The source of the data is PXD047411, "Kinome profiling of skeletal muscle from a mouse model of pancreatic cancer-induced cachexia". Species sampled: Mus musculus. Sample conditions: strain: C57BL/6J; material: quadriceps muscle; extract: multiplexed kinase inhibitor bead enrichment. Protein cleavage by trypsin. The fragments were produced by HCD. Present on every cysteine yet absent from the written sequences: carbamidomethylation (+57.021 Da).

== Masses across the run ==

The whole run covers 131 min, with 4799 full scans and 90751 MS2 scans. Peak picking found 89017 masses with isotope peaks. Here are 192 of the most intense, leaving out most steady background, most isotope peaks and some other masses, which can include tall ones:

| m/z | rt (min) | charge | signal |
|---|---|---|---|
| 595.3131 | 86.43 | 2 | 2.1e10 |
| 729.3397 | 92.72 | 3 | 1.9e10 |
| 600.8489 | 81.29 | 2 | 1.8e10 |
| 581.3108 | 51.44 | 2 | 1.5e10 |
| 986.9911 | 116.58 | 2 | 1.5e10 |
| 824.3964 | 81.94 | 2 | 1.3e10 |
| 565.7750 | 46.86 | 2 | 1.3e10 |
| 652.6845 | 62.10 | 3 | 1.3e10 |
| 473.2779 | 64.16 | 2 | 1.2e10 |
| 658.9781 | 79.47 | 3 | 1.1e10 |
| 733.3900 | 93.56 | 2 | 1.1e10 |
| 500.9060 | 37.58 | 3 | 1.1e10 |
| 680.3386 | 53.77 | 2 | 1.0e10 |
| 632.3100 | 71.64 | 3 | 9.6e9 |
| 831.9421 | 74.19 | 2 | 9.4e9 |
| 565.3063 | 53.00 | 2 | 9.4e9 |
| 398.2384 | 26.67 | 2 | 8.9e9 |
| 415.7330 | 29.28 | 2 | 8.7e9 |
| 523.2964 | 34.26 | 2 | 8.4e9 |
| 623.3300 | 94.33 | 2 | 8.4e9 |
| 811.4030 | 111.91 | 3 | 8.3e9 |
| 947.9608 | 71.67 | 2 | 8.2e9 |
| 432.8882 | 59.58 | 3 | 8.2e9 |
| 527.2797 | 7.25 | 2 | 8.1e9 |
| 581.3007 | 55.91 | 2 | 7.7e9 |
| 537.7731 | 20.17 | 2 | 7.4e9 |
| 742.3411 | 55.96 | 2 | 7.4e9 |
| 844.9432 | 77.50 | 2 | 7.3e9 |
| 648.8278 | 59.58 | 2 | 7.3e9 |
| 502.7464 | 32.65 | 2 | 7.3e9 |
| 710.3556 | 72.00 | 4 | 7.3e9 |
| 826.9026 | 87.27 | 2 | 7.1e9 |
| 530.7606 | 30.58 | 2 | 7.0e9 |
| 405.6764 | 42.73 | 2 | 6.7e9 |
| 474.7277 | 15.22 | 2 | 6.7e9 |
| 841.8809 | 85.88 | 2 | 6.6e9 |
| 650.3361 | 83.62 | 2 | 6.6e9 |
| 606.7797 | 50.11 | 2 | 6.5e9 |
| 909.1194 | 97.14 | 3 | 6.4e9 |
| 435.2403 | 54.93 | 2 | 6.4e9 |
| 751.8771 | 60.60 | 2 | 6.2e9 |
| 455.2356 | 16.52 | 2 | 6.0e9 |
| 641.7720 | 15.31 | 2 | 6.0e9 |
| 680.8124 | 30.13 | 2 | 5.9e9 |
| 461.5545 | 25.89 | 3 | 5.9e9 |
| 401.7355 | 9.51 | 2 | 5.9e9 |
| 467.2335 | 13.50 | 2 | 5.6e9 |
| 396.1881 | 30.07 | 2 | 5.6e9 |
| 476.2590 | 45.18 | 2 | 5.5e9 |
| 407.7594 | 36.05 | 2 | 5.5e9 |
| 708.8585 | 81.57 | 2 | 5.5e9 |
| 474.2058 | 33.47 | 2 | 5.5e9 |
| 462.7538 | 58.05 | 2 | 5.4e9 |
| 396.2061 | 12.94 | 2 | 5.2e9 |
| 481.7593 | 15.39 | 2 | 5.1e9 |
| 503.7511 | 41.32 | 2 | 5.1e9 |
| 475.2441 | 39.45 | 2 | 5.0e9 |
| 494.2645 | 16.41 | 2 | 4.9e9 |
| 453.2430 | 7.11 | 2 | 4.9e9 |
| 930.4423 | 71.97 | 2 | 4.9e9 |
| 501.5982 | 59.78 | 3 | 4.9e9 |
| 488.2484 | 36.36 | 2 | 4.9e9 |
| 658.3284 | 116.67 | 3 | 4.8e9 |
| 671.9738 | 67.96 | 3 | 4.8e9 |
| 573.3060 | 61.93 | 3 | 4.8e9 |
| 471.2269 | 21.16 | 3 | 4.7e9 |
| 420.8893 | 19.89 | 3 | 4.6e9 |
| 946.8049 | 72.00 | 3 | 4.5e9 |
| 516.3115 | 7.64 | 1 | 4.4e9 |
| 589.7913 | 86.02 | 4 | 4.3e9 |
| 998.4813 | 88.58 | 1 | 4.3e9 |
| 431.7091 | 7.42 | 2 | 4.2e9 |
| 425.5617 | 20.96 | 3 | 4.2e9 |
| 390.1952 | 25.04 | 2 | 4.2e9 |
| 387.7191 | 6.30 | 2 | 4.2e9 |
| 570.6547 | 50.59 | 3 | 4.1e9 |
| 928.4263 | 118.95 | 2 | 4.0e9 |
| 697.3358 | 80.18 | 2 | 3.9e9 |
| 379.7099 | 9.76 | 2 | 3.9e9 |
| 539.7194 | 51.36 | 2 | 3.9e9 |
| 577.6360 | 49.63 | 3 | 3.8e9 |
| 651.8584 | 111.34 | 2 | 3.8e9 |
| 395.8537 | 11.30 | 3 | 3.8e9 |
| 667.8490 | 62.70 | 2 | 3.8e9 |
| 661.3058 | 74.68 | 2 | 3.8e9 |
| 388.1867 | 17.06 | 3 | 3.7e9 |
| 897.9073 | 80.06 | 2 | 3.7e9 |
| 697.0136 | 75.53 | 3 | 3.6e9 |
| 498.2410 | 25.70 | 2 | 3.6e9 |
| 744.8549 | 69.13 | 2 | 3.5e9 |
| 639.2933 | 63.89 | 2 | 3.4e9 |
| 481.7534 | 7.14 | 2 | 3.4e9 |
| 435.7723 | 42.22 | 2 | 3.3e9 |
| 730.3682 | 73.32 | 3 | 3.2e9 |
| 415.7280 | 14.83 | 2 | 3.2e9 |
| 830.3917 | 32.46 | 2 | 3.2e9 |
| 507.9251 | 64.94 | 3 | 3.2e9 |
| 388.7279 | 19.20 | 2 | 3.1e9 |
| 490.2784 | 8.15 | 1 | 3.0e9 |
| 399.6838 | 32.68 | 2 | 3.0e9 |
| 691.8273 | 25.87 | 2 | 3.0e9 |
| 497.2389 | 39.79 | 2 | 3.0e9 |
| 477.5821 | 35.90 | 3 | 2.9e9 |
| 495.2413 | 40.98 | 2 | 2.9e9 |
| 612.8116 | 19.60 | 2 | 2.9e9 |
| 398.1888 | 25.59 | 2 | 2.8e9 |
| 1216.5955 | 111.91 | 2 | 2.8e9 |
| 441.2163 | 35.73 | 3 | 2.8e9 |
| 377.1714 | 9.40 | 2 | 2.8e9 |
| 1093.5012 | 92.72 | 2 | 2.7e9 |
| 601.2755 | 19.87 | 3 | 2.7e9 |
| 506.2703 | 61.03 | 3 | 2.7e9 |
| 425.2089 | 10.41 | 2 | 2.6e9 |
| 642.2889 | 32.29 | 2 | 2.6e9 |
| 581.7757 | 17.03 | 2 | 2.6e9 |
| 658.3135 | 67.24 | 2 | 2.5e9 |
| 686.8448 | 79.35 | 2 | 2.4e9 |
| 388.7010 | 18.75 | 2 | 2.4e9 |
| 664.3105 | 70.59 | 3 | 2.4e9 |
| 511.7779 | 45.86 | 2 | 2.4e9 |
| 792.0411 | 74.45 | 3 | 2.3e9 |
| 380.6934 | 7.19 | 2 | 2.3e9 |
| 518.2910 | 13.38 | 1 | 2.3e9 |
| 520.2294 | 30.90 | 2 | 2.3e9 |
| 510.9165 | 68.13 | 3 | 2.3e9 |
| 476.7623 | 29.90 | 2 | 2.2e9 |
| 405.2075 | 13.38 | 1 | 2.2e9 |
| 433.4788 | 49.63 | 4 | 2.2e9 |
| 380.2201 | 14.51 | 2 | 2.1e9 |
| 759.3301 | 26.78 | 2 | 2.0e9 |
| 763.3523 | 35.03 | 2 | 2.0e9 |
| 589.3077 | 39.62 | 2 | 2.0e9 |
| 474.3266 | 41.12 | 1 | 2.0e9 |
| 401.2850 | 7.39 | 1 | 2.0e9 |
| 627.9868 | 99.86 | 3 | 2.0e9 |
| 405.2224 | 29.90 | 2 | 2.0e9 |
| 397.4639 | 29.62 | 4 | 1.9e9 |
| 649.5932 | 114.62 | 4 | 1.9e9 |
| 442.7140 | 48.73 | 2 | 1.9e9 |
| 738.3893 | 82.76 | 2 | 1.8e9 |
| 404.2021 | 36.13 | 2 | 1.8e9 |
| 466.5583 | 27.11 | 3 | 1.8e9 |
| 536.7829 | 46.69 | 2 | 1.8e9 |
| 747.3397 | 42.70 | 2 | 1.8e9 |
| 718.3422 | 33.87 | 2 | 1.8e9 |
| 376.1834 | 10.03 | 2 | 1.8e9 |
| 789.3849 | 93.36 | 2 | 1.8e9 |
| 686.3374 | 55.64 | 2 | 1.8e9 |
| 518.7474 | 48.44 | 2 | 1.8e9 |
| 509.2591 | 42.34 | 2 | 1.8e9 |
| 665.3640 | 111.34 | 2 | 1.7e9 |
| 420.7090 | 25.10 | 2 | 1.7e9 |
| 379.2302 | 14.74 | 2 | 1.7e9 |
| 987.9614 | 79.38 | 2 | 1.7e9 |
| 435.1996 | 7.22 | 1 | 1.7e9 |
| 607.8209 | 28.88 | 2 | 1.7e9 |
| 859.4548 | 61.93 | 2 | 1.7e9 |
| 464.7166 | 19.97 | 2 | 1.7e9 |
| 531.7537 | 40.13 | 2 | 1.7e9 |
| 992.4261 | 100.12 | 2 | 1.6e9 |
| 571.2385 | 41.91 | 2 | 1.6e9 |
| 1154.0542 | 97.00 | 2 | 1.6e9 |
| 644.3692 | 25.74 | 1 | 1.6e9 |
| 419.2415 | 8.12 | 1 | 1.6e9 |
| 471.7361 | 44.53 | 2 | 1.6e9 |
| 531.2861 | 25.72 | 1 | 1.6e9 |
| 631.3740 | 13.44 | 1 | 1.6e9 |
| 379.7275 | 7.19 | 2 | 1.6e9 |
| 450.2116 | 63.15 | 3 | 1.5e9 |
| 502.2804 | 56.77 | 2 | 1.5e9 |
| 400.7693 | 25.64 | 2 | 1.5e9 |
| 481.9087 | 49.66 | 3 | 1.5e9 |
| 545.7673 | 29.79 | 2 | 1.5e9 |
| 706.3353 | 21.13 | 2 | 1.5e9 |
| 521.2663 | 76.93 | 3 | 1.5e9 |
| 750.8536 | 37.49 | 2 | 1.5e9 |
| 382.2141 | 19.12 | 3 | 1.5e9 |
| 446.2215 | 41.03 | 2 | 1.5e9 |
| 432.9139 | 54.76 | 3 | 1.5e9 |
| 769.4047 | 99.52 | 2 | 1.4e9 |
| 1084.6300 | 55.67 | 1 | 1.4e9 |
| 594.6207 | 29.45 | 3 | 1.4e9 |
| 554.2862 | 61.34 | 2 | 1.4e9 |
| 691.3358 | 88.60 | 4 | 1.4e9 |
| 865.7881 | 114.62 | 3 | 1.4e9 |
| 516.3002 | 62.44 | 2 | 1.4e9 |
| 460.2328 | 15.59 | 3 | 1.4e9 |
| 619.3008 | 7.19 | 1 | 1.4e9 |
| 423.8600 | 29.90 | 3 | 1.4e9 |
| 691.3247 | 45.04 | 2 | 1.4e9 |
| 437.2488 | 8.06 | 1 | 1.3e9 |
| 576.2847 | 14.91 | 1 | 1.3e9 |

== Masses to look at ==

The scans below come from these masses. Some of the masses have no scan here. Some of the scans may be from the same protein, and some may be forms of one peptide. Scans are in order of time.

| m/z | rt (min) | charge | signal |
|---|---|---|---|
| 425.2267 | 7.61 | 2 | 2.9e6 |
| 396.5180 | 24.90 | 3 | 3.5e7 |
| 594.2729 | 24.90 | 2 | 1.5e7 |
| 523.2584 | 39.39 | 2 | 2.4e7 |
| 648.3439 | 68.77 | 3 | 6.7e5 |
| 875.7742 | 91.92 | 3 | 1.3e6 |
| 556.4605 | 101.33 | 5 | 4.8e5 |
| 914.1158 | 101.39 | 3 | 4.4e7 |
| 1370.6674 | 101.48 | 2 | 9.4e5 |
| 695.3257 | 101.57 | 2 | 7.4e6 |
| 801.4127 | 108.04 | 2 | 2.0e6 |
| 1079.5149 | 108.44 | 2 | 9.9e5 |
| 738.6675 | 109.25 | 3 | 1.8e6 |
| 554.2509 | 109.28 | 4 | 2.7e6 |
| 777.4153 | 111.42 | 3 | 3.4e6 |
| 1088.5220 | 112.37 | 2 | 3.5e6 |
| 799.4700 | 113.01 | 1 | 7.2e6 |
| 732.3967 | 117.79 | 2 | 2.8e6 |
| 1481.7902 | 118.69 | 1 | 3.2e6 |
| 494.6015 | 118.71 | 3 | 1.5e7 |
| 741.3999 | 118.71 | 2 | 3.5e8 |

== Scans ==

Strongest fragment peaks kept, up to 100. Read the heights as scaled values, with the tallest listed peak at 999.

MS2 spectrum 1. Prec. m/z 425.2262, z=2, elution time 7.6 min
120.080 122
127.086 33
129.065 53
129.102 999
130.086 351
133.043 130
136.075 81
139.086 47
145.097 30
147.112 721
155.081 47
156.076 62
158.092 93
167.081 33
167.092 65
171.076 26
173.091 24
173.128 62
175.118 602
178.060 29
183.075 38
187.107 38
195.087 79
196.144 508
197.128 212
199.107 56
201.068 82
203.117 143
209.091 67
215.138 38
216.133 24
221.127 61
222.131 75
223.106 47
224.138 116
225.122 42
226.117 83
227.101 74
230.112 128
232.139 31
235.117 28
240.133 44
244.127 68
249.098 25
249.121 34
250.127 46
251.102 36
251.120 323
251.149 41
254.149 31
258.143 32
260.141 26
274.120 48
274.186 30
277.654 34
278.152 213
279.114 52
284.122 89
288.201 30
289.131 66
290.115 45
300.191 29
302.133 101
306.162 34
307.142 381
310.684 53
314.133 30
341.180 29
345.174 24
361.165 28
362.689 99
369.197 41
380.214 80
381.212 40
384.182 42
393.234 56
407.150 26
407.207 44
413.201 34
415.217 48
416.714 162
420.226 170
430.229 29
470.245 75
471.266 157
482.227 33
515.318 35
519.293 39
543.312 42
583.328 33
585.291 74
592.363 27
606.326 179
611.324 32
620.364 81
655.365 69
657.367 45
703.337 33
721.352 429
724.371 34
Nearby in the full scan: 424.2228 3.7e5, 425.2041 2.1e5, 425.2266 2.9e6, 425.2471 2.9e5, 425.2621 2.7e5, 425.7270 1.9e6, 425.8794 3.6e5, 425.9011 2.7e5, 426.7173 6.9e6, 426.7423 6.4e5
Top candidate: KDSVLCK, confident
Protein: Titin (Ttn, A2ASS6)
Peak labels: 129.102 y1-H2O | 130.086 y1-NH3 | 133.043 C(cam) immonium | 147.112 y1 | 216.133 a2 | 226.117 b2-H2O | 227.101 b2-NH3 | 244.127 b2 | 284.122 int(DSV-H2O) | 289.131 y2-H2O | 290.115 y2-NH3 | 300.191 int(SVL) | 302.133 int(DSV) | 307.142 y2 | 314.133 b3-NH3 | 413.201 b4-NH3 | 415.217 int(DSVL) | 416.714 p-NH3++ | 420.226 y3 | 430.229 b4 | 515.318 a5 | 519.293 y4 | 543.312 b5 | 606.326 y5 | 703.337 b6 | 721.352 y6

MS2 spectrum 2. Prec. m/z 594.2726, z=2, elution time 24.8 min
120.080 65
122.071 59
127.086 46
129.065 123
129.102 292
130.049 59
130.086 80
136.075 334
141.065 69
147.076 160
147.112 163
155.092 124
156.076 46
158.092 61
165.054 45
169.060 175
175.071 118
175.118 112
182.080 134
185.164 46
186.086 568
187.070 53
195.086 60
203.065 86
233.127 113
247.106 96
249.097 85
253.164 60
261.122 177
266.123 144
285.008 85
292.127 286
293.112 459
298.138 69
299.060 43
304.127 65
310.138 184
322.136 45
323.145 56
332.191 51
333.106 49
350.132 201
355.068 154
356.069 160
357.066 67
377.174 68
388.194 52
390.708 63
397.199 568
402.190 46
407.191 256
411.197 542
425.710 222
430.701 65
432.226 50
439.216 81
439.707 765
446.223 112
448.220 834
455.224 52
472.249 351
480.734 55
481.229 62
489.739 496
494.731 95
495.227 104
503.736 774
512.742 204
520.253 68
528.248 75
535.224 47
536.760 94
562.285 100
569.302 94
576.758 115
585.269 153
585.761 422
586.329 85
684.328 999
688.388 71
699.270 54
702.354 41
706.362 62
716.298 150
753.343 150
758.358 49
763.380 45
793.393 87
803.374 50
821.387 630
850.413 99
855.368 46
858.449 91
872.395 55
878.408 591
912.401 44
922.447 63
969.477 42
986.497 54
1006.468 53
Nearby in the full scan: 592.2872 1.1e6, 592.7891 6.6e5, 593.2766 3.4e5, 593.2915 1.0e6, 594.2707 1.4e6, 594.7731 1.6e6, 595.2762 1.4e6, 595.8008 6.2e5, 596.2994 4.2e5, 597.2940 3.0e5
Top candidate: DSLRPDHGQY, confident
Protein: Titin (Ttn, A2ASS6)
Peak labels: 136.075 Y immonium | 158.092 int(GQ-CO) | 175.071 a2 | 182.080 y1 | 186.086 int(GQ) | 195.086 int(HG) | 203.065 b2 | 292.127 y2-H2O | 293.112 y2-NH3 | 298.138 b3-H2O | 310.138 y2 | 323.145 int(HGQ) | 350.132 y3-NH3 | 402.190 b7-H2O++ | 411.197 b7++ | 430.701 b8-H2O++ | 439.707 b8++ | 455.224 b4-NH3 | 472.249 b4 | 494.731 b9-H2O++ | 495.227 b9-NH3++ | 503.736 b9++ | 528.248 y9-NH3++ | 535.224 int(PDHGQ) | 536.760 y9++ | 569.302 b5 | 585.269 p-H2O++ | 585.761 p-NH3++ | 684.328 b6 | 699.270 y6-NH3 | 716.298 y6 | 793.393 a7 | 803.374 b7-H2O | 821.387 b7 | 850.413 a8 | 855.368 y7-NH3 | 872.395 y7 | 878.408 b8 | 1006.468 b9

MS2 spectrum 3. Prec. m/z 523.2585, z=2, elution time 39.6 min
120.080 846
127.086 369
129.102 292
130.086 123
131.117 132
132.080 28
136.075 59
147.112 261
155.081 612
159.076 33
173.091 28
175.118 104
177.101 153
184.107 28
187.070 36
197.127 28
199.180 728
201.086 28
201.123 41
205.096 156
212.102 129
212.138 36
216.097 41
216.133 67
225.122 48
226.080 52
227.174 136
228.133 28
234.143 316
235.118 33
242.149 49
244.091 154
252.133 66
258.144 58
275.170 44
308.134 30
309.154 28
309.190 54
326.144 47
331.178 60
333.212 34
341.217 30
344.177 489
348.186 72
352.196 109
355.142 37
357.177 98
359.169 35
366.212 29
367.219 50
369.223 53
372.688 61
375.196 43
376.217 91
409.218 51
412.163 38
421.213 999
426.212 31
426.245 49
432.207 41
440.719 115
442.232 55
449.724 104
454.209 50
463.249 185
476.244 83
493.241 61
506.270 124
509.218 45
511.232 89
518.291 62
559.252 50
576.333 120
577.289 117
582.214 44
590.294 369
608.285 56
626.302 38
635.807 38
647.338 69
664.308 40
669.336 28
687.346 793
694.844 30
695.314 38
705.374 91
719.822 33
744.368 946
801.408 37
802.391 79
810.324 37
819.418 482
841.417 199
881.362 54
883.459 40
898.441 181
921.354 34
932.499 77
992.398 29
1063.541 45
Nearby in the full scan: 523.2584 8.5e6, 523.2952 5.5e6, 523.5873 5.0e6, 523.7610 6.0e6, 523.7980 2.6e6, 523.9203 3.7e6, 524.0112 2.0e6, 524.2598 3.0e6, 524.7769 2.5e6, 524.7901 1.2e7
Top candidate: FGPGPPCVSK, confident
Protein: Titin (Ttn, A2ASS6)
Peak labels: 120.080 F immonium | 127.086 int(GP-CO) | 129.102 y1-H2O | 130.086 y1-NH3 | 147.112 y1 | 155.081 int(GP) | 177.101 a2 | 205.096 b2 | 212.102 int(GPG) | 216.133 y2-H2O | 234.143 y2 | 252.133 int(PGP) | 309.154 int(GPGP) | 331.178 a4 | 333.212 y3 | 344.177 y6++ | 355.142 int(PPC) | 359.169 b4 | 372.688 y7++ | 412.163 int(GPPC) | 421.213 y8++ | 440.719 y9-H2O++ | 449.724 y9++ | 454.209 int(PPCV) | 493.241 y4 | 509.218 int(PGPPC) | 590.294 y5 | 608.285 int(PGPPCV) | 669.336 y6-H2O | 687.346 y6 | 744.368 y7 | 841.417 y8 | 898.441 y9

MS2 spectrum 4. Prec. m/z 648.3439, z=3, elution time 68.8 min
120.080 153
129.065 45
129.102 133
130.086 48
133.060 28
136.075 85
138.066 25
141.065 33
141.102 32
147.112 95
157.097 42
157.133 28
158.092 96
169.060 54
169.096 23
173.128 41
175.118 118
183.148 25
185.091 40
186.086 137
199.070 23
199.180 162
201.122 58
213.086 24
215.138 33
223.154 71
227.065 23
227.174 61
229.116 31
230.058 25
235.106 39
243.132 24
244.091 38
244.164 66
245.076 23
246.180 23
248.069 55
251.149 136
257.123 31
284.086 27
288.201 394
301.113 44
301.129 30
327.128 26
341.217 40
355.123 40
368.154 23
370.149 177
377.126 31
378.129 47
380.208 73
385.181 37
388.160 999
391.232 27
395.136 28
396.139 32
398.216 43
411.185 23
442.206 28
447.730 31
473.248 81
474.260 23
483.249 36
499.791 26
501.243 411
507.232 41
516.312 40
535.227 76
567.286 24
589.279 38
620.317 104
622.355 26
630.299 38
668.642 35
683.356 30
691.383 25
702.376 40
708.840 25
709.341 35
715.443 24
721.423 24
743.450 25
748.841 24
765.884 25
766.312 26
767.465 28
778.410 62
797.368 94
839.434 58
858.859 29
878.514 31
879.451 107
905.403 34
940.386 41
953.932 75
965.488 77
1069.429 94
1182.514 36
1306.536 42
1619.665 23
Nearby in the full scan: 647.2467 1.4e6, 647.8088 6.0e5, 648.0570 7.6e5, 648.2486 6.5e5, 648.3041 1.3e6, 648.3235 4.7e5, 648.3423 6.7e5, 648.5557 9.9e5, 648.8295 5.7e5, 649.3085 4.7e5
Top candidate: APDKPIVEDVTSNSMLVK, fairly confident
Protein: Titin (Ttn, A2ASS6)
Peak labels: 129.102 y1-H2O | 130.086 y1-NH3 | 141.102 a2 | 147.112 y1 | 169.096 b2 | 246.180 y2 | 483.249 b9++ | 622.355 b6 | 691.383 y6 | 721.423 b7 | 778.410 y7 | 879.451 y8 | 965.488 b9

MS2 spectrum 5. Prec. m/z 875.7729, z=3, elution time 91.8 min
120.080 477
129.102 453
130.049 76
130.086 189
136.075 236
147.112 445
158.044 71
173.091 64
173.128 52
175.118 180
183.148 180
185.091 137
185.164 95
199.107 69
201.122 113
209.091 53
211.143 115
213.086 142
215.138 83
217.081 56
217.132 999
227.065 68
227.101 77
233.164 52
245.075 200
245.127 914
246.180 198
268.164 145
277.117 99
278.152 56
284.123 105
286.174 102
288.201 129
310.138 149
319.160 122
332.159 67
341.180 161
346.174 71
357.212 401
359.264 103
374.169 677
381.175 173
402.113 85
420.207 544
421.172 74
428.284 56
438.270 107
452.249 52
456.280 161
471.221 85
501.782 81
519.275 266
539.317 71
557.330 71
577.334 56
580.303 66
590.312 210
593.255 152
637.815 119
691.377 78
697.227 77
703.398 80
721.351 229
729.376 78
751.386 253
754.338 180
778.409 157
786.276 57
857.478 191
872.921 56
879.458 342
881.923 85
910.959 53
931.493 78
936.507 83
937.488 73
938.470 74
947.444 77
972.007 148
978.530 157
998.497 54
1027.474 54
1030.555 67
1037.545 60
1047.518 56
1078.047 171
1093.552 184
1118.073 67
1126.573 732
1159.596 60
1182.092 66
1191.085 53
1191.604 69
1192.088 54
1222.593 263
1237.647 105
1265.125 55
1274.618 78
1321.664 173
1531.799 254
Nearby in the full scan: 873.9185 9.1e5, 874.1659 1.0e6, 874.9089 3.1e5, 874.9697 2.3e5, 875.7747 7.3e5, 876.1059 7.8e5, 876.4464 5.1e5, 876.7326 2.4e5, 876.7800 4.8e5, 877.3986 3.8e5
Against scan 4, the neutral mass is about 682.29 Da heavier. The peaks in common include that scan's y1, y2, y6, y7 and y8.
Top candidate: PFEPPDAPDKPIVEDVTSNSMLVK, confident
Protein: Titin (Ttn, A2ASS6)
Peak labels: 120.080 F immonium | 129.102 y1-H2O | 130.086 y1-NH3 | 147.112 y1 | 173.128 int(VT-CO) | 183.148 int(PI-CO) | 185.091 int(PD-CO) | 199.107 int(EP-CO) | 201.122 int(VT) | 209.091 int(EP-H2O) | 211.143 int(PI) | 213.086 int(PD) | 217.081 int(ED-CO) | 217.132 a2 | 227.065 int(ED-H2O) | 227.101 int(EP) | 245.075 int(ED) | 245.127 b2 | 246.180 y2 | 277.117 int(FE) | 284.123 int(PDA) | 310.138 int(PPD) | 341.180 int(PDK) | 346.174 a3 | 359.264 y3 | 374.169 b3 | 381.175 int(PPDA) | 471.221 b4 | 577.334 y5 | 593.255 int(PPDAPD) | 691.377 y6 | 751.386 y21+++ | 754.338 b7 | 778.409 y7 | 879.458 y8 | 972.007 y18++ | 978.530 y9 | 1078.047 y20++ | 1093.552 y10 | 1126.573 y21++ | 1182.092 y22-H2O++ | 1191.085 y22++ | 1222.593 y11 | 1321.664 y12 | 1531.799 y14

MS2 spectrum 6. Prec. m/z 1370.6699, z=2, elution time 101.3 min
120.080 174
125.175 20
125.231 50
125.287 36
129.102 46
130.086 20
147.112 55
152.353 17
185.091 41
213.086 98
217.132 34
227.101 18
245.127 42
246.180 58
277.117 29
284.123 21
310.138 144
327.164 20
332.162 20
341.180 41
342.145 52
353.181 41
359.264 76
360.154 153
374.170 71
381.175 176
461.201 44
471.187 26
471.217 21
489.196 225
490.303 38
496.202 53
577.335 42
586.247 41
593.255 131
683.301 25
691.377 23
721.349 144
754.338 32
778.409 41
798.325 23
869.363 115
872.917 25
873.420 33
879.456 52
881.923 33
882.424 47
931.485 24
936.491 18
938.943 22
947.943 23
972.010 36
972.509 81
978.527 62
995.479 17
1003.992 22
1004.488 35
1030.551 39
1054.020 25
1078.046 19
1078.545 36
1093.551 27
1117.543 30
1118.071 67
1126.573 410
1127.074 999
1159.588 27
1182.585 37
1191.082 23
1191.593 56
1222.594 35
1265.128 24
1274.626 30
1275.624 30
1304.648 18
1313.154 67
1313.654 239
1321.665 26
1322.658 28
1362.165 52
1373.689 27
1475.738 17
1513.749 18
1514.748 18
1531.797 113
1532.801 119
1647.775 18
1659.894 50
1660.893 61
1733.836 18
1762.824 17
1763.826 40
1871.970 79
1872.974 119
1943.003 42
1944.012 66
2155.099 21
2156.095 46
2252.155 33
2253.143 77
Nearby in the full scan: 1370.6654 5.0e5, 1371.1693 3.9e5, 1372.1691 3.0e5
Against scan 5, this peptide measures about 115.03 Da heavier. The peaks in common include that scan's y9, y10, y11, y12, y14, y18++, y20++ and y21++. Moved by the same mass: scan 5's b2 to 360.154 (b3 here), b3 to 489.196 (b4 here), b4 to 586.247 (b5 here), b7 to 869.363 (b8 here).
Top candidate: DPFEPPDAPDKPIVEDVTSNSMLVK, confident
Protein: Titin (Ttn, A2ASS6)
Peak labels: 120.080 F immonium | 129.102 y1-H2O | 130.086 y1-NH3 | 147.112 y1 | 185.091 a2 | 213.086 b2 | 217.132 int(PF-CO) | 227.101 int(EP) | 245.127 int(PF) | 246.180 y2 | 277.117 int(FE) | 284.123 int(PDA) | 310.138 int(PPD) | 332.162 a3 | 341.180 int(PDK) | 342.145 b3-H2O | 359.264 y3 | 360.154 b3 | 374.170 int(PFE) | 381.175 int(PPDA) | 461.201 a4 | 471.187 b4-H2O | 489.196 b4 | 490.303 y4 | 496.202 int(PDAPD) | 577.335 y5 | 586.247 b5 | 593.255 int(PPDAPD) | 683.301 b6 | 691.377 y6 | 778.409 y7 | 798.325 b7 | 869.363 b8 | 879.456 y8 | 936.491 y17++ | 972.010 y18++ | 972.509 y18++ M+1 | 978.527 y9 | 1078.046 y20++ | 1078.545 y20++ M+1 | 1093.551 y10 | 1126.573 y21++ | 1127.074 y21++ M+1 | 1182.585 y22-NH3++ | 1222.594 y11 | 1313.154 y24++ | 1321.665 y12 | 1322.658 y12 M+1 | 1362.165 p-NH3++ | 1531.797 y14 | 1532.801 y14 M+1 | 1647.775 b15 | 1659.894 y15 | 1660.893 y15 M+1 | 1762.824 b16 | 1871.970 y17 | 1872.974 y17 M+1 | 1943.003 y18 | 1944.012 y18 M+1 | 2155.099 y20 | 2156.095 y20 M+1 | 2252.155 y21 | 2253.143 y21 M+1

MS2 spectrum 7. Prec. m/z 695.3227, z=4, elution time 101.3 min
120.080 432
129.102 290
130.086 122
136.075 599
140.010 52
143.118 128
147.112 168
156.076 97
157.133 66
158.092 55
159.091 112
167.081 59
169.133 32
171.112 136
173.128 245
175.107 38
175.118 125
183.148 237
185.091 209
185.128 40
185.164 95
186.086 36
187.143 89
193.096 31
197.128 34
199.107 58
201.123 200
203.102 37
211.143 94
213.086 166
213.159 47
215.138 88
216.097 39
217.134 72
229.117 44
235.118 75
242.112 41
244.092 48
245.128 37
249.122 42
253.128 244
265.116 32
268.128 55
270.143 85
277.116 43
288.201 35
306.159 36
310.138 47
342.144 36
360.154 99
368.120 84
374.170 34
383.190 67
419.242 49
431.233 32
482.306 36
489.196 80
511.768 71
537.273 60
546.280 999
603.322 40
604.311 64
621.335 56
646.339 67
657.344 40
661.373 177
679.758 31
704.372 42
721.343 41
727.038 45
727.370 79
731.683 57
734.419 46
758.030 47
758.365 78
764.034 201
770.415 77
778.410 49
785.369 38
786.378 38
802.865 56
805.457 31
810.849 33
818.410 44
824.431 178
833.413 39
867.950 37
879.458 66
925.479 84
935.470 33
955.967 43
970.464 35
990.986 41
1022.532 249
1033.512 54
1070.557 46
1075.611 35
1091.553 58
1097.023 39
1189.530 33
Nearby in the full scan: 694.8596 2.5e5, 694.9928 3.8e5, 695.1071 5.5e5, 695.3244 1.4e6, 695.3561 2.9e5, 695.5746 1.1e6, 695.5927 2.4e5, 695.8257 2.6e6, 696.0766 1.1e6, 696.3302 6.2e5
Top candidate: DPFEPPDAPDKPIVEDVTSNSMLVK + a calcium ion in place of two protons (+37.947 Da) (site open), tentative
Protein: Titin (Ttn, A2ASS6), if the peptide is right
Peak labels: 120.080 F immonium | 129.102 y1-H2O | 130.086 y1-NH3 | 147.112 y1 | 185.091 a2 | 213.086 b2 | 342.144 b3-H2O | 360.154 b3 | 489.196 b4 | 731.683 y20+++ | 764.034 y21+++ | 778.410 y7 | 785.369 y14++ | 879.458 y8 | 990.986 y18++ | 1097.023 y20++

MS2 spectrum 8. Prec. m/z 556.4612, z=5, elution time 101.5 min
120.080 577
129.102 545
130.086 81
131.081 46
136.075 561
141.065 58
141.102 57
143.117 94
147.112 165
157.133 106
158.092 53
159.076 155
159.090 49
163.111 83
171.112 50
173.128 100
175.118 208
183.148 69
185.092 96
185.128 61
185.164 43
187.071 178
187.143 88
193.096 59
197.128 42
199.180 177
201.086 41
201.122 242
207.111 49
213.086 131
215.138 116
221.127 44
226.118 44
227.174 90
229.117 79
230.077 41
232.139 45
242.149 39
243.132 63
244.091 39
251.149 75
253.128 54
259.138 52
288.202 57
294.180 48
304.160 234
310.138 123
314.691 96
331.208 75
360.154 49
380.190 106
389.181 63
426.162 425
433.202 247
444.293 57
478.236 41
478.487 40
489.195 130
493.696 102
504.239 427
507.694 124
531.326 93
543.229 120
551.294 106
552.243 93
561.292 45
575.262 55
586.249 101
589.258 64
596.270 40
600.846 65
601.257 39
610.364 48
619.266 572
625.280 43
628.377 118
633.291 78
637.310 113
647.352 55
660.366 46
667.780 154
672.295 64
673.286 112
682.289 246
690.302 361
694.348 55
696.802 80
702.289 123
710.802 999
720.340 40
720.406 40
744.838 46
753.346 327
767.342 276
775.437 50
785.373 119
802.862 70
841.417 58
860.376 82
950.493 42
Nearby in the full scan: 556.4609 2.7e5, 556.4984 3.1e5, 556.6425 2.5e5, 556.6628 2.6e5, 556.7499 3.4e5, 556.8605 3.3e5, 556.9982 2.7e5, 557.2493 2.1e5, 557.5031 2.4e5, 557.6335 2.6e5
Top candidate: DPFEPPDAPDKPIVEDVTSNSMLVK, carrying a calcium ion in place of two protons (+37.947 Da) at an undetermined site, tentative
Protein: Titin (Ttn, A2ASS6), if the peptide is right
Peak labels: 120.080 F immonium | 129.102 y1-H2O | 130.086 y1-NH3 | 147.112 y1 | 185.092 a2 | 213.086 b2 | 360.154 b3 | 489.195 b4 | 586.249 b5 | 596.270 b11-H2O++ | 637.310 y17+++ | 785.373 y14++

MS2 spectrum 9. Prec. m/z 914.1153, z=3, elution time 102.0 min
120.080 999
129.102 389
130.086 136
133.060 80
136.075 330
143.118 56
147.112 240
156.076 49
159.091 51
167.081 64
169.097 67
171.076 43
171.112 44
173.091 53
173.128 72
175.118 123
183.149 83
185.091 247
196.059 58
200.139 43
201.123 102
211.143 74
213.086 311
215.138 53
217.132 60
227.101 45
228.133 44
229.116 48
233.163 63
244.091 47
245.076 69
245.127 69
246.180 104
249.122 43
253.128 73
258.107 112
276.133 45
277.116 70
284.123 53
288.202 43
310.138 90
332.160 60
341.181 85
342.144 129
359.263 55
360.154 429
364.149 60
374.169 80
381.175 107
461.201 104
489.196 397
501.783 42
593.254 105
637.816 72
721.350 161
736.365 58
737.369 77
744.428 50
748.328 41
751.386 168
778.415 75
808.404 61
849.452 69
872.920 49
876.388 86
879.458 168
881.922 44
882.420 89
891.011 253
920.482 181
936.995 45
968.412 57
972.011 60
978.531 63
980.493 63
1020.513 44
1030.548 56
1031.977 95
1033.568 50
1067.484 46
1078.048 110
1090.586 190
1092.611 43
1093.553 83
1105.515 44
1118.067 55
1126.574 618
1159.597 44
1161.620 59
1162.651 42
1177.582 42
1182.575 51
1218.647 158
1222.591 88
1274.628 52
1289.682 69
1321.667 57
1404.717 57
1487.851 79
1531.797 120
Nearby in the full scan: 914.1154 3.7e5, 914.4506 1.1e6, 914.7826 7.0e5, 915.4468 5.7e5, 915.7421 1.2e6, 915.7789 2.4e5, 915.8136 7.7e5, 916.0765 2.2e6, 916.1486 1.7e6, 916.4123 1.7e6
The same neutral mass as scan 6, at another charge. The peaks in common include scan 6's y9, y10, y11, y12, y14, y18++, y20++ and y21++.
Top candidate: DPFEPPDAPDKPIVEDVTSNSMLVK, confident
Protein: Titin (Ttn, A2ASS6)
Peak labels: 120.080 F immonium | 129.102 y1-H2O | 130.086 y1-NH3 | 147.112 y1 | 169.097 int(AP) | 173.128 int(VT-CO) | 183.149 int(PI-CO) | 185.091 a2 | 201.123 int(VT) | 211.143 int(PI) | 213.086 b2 | 217.132 int(PF-CO) | 227.101 int(EP) | 229.116 int(VE) | 245.076 int(ED) | 245.127 int(PF) | 246.180 y2 | 249.122 int(FE-CO) | 277.116 int(FE) | 284.123 int(PDA) | 310.138 int(PPD) | 332.160 a3 | 341.181 int(PDK) | 342.144 b3-H2O | 359.263 y3 | 360.154 b3 | 374.169 int(PFE) | 381.175 int(PPDA) | 461.201 a4 | 489.196 b4 | 593.254 int(PPDAPD) | 778.415 y7 | 879.458 y8 | 972.011 y18++ | 978.531 y9 | 1020.513 y19-H2O++ | 1078.048 y20++ | 1093.553 y10 | 1118.067 y21-NH3++ | 1126.574 y21++ | 1182.575 y22-NH3++ | 1222.591 y11 | 1321.667 y12 | 1531.797 y14

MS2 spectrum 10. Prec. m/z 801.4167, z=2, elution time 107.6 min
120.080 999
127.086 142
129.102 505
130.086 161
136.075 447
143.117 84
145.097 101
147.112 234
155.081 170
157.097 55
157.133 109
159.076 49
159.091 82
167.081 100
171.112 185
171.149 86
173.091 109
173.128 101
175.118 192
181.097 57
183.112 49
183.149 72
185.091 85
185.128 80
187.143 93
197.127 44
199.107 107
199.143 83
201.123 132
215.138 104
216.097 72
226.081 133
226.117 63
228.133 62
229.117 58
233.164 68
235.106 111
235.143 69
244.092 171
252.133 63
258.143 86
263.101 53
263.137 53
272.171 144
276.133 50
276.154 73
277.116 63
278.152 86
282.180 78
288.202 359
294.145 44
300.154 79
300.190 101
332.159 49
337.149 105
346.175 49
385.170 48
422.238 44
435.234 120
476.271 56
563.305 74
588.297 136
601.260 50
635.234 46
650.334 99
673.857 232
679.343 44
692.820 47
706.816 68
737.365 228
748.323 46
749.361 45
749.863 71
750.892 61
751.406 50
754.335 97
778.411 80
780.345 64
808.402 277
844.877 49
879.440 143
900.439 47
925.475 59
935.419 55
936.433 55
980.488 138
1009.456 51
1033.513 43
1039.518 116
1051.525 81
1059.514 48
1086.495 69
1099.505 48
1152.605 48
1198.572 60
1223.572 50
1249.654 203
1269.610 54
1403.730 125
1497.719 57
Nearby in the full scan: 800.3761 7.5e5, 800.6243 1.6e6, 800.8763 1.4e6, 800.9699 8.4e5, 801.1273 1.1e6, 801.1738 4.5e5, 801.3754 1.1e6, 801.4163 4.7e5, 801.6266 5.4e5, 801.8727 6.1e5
Top candidate: TPGPPINFVFEDIR, confident
Protein: Titin (Ttn, A2ASS6)
Peak labels: 120.080 F immonium | 171.112 a2 | 175.118 y1 | 181.097 b2-H2O | 199.107 b2 | 228.133 a3 | 252.133 int(PGP) | 288.202 y2 | 422.238 int(PPIN) | 673.857 y11++ | 679.343 y5 | 750.892 y13++ | 778.411 y6 | 925.475 y7 | 1039.518 y8 | 1152.605 y9 | 1249.654 y10 | 1403.730 y12

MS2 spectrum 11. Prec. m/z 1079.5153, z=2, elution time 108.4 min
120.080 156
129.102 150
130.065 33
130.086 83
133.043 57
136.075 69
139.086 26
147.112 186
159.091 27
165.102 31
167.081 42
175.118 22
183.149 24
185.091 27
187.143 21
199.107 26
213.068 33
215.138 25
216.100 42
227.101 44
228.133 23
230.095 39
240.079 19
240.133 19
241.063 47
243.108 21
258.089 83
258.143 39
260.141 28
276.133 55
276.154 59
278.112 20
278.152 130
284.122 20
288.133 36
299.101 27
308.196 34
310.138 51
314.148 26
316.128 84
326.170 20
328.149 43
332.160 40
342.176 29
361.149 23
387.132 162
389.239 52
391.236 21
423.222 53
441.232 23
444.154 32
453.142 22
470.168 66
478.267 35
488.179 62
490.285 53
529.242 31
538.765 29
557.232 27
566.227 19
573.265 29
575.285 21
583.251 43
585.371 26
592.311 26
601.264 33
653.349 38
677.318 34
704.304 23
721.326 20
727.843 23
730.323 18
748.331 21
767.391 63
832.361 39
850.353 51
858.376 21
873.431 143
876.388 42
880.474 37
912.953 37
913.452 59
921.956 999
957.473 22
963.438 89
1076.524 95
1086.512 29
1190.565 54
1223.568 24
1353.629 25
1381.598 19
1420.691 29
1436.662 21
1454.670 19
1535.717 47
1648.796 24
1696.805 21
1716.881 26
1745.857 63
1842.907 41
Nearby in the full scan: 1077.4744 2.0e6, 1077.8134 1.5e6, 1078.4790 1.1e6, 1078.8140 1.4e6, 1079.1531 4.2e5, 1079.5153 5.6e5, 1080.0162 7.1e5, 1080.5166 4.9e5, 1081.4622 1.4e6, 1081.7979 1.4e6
Top candidate: WEPPLDD[Dehydrated]GGSEIINYTLEK, tentative / WEPPLDDGGS[Dehydrated]EIINYTLEK, doubtful / WEPPLDDGGSE[Dehydrated]IINYTLEK, doubtful
These differ only in where the modification sits.
Protein: Titin (Ttn, A2ASS6), if the peptide is right
Peak labels under the best match: 129.102 y1-H2O | 130.086 y1-NH3 | 136.075 Y immonium | 147.112 y1 | 159.091 W immonium | 187.143 int(TL-CO) | 199.107 int(EP-CO) | 215.138 int(TL) | 227.101 int(EP) | 228.133 int(IN) | 258.143 y2-H2O | 276.154 y2 | 278.112 int(NY) | 288.133 a2 | 308.196 int(PPL) | 316.128 b2 | 326.170 int(PLD) | 389.239 y3 | 423.222 int(PPLD) | 490.285 y4 | 653.349 y5 | 767.391 y6 | 873.431 y16++ | 880.474 y7 | 912.953 y17-H2O++ | 913.452 y17-H2O++ M+1 | 921.956 y17++ | 1420.691 y13 | 1535.717 y14 | 1648.796 y15 | 1745.857 y16 | 1842.907 y17

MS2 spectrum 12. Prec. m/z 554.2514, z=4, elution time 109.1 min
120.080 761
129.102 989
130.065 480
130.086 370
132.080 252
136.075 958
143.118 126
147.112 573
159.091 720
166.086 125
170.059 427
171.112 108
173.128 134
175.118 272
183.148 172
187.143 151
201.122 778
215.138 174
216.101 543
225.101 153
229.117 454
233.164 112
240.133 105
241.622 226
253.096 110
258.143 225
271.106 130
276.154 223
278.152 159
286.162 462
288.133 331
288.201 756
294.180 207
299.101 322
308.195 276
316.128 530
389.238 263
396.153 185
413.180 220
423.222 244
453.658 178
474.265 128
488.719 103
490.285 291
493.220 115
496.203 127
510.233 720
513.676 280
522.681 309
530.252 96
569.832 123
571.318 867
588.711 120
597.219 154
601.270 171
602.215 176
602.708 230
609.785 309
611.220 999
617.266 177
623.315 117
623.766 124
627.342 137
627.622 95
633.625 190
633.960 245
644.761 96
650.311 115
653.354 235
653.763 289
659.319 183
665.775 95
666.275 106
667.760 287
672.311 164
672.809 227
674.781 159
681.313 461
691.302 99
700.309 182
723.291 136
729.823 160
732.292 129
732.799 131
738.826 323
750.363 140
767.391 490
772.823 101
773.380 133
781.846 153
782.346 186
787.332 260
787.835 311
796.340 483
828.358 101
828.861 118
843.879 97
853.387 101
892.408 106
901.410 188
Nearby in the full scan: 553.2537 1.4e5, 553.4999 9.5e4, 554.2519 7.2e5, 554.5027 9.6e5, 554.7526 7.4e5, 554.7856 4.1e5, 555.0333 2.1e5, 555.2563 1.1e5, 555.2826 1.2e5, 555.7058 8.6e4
Top candidate: WEPPLDDGGSEIINYTLEK with a calcium ion in place of two protons (+37.947 Da) (unlocalised), fairly confident
Protein: Titin (Ttn, A2ASS6)
Peak labels: 129.102 y1-H2O | 130.086 y1-NH3 | 136.075 Y immonium | 147.112 y1 | 159.091 W immonium | 258.143 y2-H2O | 276.154 y2 | 288.133 a2 | 308.195 int(PPL) | 316.128 b2 | 389.238 y3 | 413.180 b3 | 423.222 int(PPLD) | 490.285 y4 | 510.233 b4 | 623.315 b5 | 653.354 y5 | 672.311 y12-H2O++ | 672.809 y12-H2O++ M+1 | 681.313 y12++ | 729.823 y13-H2O++ | 738.826 y13++ | 750.363 y6-NH3 | 767.391 y6 | 787.332 y14-H2O++ | 787.835 y14-H2O++ M+1 | 796.340 y14++ | 843.879 y15-H2O++ | 892.408 y16-H2O++ | 901.410 y16++

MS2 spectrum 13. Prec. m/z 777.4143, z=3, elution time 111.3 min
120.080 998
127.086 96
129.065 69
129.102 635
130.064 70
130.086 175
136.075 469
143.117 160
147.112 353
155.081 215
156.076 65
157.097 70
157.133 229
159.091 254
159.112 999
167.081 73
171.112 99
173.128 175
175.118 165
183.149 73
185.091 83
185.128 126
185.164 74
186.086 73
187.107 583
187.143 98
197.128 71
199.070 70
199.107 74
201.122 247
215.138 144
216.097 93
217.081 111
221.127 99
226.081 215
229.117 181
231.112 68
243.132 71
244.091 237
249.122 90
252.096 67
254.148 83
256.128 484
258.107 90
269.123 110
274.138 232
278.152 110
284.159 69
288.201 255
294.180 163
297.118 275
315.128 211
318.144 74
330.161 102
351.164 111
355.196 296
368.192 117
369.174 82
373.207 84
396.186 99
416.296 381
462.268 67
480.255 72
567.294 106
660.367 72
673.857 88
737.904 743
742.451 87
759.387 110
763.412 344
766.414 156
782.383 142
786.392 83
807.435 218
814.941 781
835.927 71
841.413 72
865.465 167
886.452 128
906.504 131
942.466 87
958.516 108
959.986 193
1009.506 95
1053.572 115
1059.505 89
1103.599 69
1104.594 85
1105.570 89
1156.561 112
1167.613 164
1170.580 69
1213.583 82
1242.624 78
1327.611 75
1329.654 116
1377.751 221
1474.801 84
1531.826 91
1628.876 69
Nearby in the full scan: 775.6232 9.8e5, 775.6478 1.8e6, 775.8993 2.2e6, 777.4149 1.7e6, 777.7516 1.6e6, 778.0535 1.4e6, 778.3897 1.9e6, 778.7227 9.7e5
Top candidate: SVSVLDTPGPPINFVFEDIRK, confident
Protein: Titin (Ttn, A2ASS6)
Peak labels: 120.080 F immonium | 127.086 int(PG-CO) | 129.102 y1-H2O | 130.086 y1-NH3 | 147.112 y1 | 155.081 int(PG) | 159.112 a2 | 171.112 int(TP-CO) | 187.107 b2 | 199.070 int(DT-H2O) | 199.107 int(TP) | 201.122 int(LD-CO) | 217.081 int(DT) | 229.117 int(LD) | 256.128 b3-H2O | 274.138 b3 | 355.196 b4-H2O | 373.207 b4 | 416.296 y3 | 462.268 int(PGPPI) | 660.367 y5 | 737.904 y12++ | 766.414 y13++ | 807.435 y6 | 814.941 y14++ | 865.465 y15++ | 906.504 y7 | 1053.572 y8 | 1167.613 y9 | 1377.751 y11 | 1474.801 y12 | 1531.826 y13 | 1628.876 y14

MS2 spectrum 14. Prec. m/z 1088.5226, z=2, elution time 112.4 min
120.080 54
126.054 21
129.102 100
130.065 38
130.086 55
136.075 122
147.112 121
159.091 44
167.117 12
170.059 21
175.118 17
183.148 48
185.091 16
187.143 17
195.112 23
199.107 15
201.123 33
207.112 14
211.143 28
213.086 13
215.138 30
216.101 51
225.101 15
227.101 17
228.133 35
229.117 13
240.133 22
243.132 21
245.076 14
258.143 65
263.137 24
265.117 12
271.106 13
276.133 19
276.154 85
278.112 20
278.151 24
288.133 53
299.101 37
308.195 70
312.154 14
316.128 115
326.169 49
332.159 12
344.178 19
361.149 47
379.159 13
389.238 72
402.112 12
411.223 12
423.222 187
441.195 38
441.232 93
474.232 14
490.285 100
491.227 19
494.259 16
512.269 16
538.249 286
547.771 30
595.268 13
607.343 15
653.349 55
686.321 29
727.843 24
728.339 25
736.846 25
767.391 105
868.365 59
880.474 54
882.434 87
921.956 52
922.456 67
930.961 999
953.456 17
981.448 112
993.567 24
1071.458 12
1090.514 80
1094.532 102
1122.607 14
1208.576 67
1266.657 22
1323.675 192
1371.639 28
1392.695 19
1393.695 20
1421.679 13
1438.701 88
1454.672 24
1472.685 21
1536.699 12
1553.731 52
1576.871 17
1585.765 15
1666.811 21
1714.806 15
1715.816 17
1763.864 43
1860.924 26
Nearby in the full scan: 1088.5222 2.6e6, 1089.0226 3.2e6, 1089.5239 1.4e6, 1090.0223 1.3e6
Relative to scan 12, this peptide measures about 37.95 Da lighter. Shared peaks include that scan's b2, y1, y2, y3, y4, y5 and y6. Shifted by that mass, divided by the ion's charge: scan 12's y16++ to 882.434.
Top candidate: WEPPLDDGGSEIINYTLEK, confident
Protein: Titin (Ttn, A2ASS6)
Peak labels: 129.102 y1-H2O | 130.086 y1-NH3 | 136.075 Y immonium | 147.112 y1 | 159.091 W immonium | 167.117 int(PP-CO) | 183.148 int(PL-CO) | 187.143 int(TL-CO) | 195.112 int(PP) | 199.107 int(EP-CO) | 201.123 int(LD-CO) | 211.143 int(PL) | 215.138 int(TL) | 227.101 int(EP) | 228.133 int(IN) | 229.117 int(LD) | 243.132 int(EI) | 258.143 y2-H2O | 265.117 int(YT) | 276.154 y2 | 278.112 int(NY) | 288.133 a2 | 308.195 int(PPL) | 316.128 b2 | 326.169 int(PLD) | 344.178 int(TLE) | 361.149 int(NYT-H2O) | 379.159 int(NYT) | 389.238 y3 | 423.222 int(PPLD) | 441.195 int(PLDD) | 490.285 y4 | 538.249 int(PPLDD) | 595.268 int(PPLDDG) | 653.349 y5 | 767.391 y6 | 880.474 y7 | 882.434 y16++ | 921.956 y17-H2O++ | 922.456 y17-NH3++ | 930.961 y17++ | 993.567 y8 | 1122.607 y9 | 1266.657 y11 | 1323.675 y12 | 1421.679 y13-NH3 | 1438.701 y13 | 1536.699 y14-NH3 | 1553.731 y14 | 1666.811 y15 | 1763.864 y16 | 1860.924 y17

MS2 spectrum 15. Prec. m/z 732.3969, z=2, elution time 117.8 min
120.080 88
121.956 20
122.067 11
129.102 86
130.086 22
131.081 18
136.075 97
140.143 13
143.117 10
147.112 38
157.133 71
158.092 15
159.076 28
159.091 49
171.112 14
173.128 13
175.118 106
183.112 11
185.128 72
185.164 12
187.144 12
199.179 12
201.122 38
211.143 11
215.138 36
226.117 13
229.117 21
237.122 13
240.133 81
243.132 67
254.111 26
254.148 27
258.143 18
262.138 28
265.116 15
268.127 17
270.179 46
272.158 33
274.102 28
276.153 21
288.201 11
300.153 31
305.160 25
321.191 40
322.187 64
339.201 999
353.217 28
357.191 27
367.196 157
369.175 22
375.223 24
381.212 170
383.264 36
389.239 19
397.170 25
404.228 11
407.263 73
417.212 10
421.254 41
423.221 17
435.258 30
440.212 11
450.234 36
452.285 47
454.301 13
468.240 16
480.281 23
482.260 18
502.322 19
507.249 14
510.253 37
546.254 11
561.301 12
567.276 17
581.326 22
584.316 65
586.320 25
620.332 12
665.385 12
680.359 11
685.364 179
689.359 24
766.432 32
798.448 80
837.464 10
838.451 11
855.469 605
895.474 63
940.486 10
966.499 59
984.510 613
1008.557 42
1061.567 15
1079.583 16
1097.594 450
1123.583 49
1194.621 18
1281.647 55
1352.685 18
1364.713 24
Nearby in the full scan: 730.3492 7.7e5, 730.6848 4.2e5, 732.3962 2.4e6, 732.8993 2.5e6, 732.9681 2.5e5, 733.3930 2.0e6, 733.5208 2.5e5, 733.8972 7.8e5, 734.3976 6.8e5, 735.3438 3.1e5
Top candidate: VD[Dehydrated]GLLEGLTYVFR, fairly confident
Protein: Titin (Ttn, A2ASS6)
Peak labels: 120.080 F immonium | 136.075 Y immonium | 143.117 int(GL-CO) | 158.092 y1-NH3 | 171.112 int(GL) | 175.118 y1 | 187.144 int(LT-CO) | 215.138 int(LT) | 226.117 a3 | 237.122 int(TY-CO) | 243.132 int(LE) | 254.111 b3 | 254.148 int(GLT-H2O) | 265.116 int(TY) | 268.127 int(D[Dehydrated]GL) | 272.158 int(GLT) | 300.153 int(LEG) | 305.160 y2-NH3 | 322.187 y2 | 339.201 a4 | 367.196 b4 | 381.212 int(D[Dehydrated]GLL) | 404.228 y3-NH3 | 421.254 y3 | 452.285 a5 | 480.281 b5 | 584.316 y4 | 685.364 y5 | 798.448 y6 | 837.464 y7-H2O | 855.469 y7 | 966.499 y8-H2O | 984.510 y8 | 1079.583 y9-H2O | 1097.594 y9 | 1364.713 y12

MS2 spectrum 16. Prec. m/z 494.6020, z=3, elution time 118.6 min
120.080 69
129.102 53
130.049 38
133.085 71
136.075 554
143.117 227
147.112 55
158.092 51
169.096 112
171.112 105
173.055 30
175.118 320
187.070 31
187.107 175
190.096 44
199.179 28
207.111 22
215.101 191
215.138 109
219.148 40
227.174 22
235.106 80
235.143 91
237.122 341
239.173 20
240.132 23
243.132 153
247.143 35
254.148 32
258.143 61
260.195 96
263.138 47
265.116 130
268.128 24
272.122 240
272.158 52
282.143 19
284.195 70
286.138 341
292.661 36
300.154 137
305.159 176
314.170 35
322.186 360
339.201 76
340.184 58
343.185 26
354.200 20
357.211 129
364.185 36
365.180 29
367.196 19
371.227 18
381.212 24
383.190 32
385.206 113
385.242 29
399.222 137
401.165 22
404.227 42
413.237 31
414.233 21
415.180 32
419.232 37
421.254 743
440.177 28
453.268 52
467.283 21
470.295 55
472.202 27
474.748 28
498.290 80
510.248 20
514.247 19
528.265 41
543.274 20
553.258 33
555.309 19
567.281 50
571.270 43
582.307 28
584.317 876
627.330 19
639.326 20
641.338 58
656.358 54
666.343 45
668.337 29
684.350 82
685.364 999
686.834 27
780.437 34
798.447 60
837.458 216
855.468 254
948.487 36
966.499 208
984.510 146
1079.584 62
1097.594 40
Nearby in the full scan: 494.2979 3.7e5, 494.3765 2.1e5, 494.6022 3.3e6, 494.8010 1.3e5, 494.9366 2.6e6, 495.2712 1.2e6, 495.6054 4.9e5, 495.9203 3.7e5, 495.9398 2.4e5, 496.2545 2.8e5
Relative to scan 15, the neutral mass is about 18.00 Da heavier. Shared peaks include scan 15's y2, y3, y4, y5, y6, y7, y8 and y9. Moved by the same mass: that scan's b3 to 272.122, b4 to 385.206, b5 to 498.290.
Top candidate: VDGLLEGLTYVFR, confident
Protein: Titin (Ttn, A2ASS6)
Peak labels: 120.080 F immonium | 136.075 Y immonium | 143.117 int(GL-CO) | 158.092 y1-NH3 | 171.112 int(GL) | 173.055 int(DG) | 175.118 y1 | 187.070 int(EG) | 187.107 a2 | 199.179 int(LL-CO) | 215.101 b2 | 215.138 int(LT) | 219.148 int(VF-CO) | 227.174 int(LL) | 235.143 int(YV-CO) | 237.122 int(TY-CO) | 243.132 int(LE) | 247.143 int(VF) | 254.148 int(GLT-H2O) | 263.138 int(YV) | 265.116 int(TY) | 272.122 b3 | 272.158 int(GLT) | 282.143 int(LEG-H2O) | 284.195 int(GLL) | 286.138 int(DGL) | 292.661 y4++ | 300.154 int(LEG) | 305.159 y2-NH3 | 322.186 y2 | 343.185 y5++ | 357.211 a4 | 364.185 int(TYV) | 367.196 b4-H2O | 385.206 b4 | 399.222 int(DGLL) | 404.227 y3-NH3 | 413.237 int(GLLE) | 419.232 y7-H2O++ | 421.254 y3 | 470.295 a5 | 498.290 b5 | 584.317 y4 | 627.330 b6 | 656.358 a7 | 666.343 b7-H2O | 668.337 y5-NH3 | 684.350 b7 | 685.364 y5 | 780.437 y6-H2O | 798.447 y6 | 837.458 y7-H2O | 855.468 y7 | 966.499 y8-H2O | 984.510 y8 | 1079.584 y9-H2O | 1097.594 y9

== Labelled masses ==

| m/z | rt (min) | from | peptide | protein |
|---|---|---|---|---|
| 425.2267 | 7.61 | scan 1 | KDSVLCK | Ttn |
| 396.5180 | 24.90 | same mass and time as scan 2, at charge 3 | DSLRPDHGQY | Ttn |
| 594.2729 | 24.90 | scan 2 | DSLRPDHGQY | Ttn |
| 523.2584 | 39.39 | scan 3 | FGPGPPCVSK | Ttn |
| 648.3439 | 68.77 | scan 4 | APDKPIVEDVTSNSMLVK | Ttn |
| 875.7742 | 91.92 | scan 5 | PFEPPDAPDKPIVEDVTSNSMLVK | Ttn |
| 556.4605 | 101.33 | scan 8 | DPFEPPDAPDKPIVEDVTSNSMLVK + a calcium ion in place of two protons (+37.947 Da) (site open) (only a guess) | Ttn, if the peptide is right |
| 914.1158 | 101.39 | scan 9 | DPFEPPDAPDKPIVEDVTSNSMLVK | Ttn |
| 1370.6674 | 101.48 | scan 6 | DPFEPPDAPDKPIVEDVTSNSMLVK | Ttn |
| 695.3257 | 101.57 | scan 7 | DPFEPPDAPDKPIVEDVTSNSMLVK, carrying a calcium ion in place of two protons (+37.947 Da) at an undetermined site (only a guess) | Ttn, if the peptide is right |
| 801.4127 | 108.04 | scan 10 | TPGPPINFVFEDIR | Ttn |
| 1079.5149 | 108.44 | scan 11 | WEPPLDD[Dehydrated]GGSEIINYTLEK (only a guess) | Ttn, if the peptide is right |
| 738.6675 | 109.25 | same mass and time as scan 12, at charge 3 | WEPPLDDGGSEIINYTLEK plus a calcium ion in place of two protons (+37.947 Da), site not determined | Ttn |
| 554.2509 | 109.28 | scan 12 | WEPPLDDGGSEIINYTLEK with a calcium ion in place of two protons (+37.947 Da) (unlocalised) | Ttn |
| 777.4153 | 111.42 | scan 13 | SVSVLDTPGPPINFVFEDIRK | Ttn |
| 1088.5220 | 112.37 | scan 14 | WEPPLDDGGSEIINYTLEK | Ttn |
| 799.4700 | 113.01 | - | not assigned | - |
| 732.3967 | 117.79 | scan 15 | VD[Dehydrated]GLLEGLTYVFR | Ttn |
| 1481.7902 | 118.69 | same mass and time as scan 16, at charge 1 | VDGLLEGLTYVFR | Ttn |
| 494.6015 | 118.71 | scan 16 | VDGLLEGLTYVFR | Ttn |
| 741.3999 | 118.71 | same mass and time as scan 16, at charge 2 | VDGLLEGLTYVFR | Ttn |

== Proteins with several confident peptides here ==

- Scans 1, 2, 3, 4, 5, 6, 9, 10, 12, 13, 14, 15 and 16: 10 peptides of Titin (Ttn, A2ASS6). These scans cover residues 16559-16568, 16584-16629, 16672-16681, 16687-16711 and 16752-16764 of its 35213 residues. Scans 7, 8 and 11 may belong here too.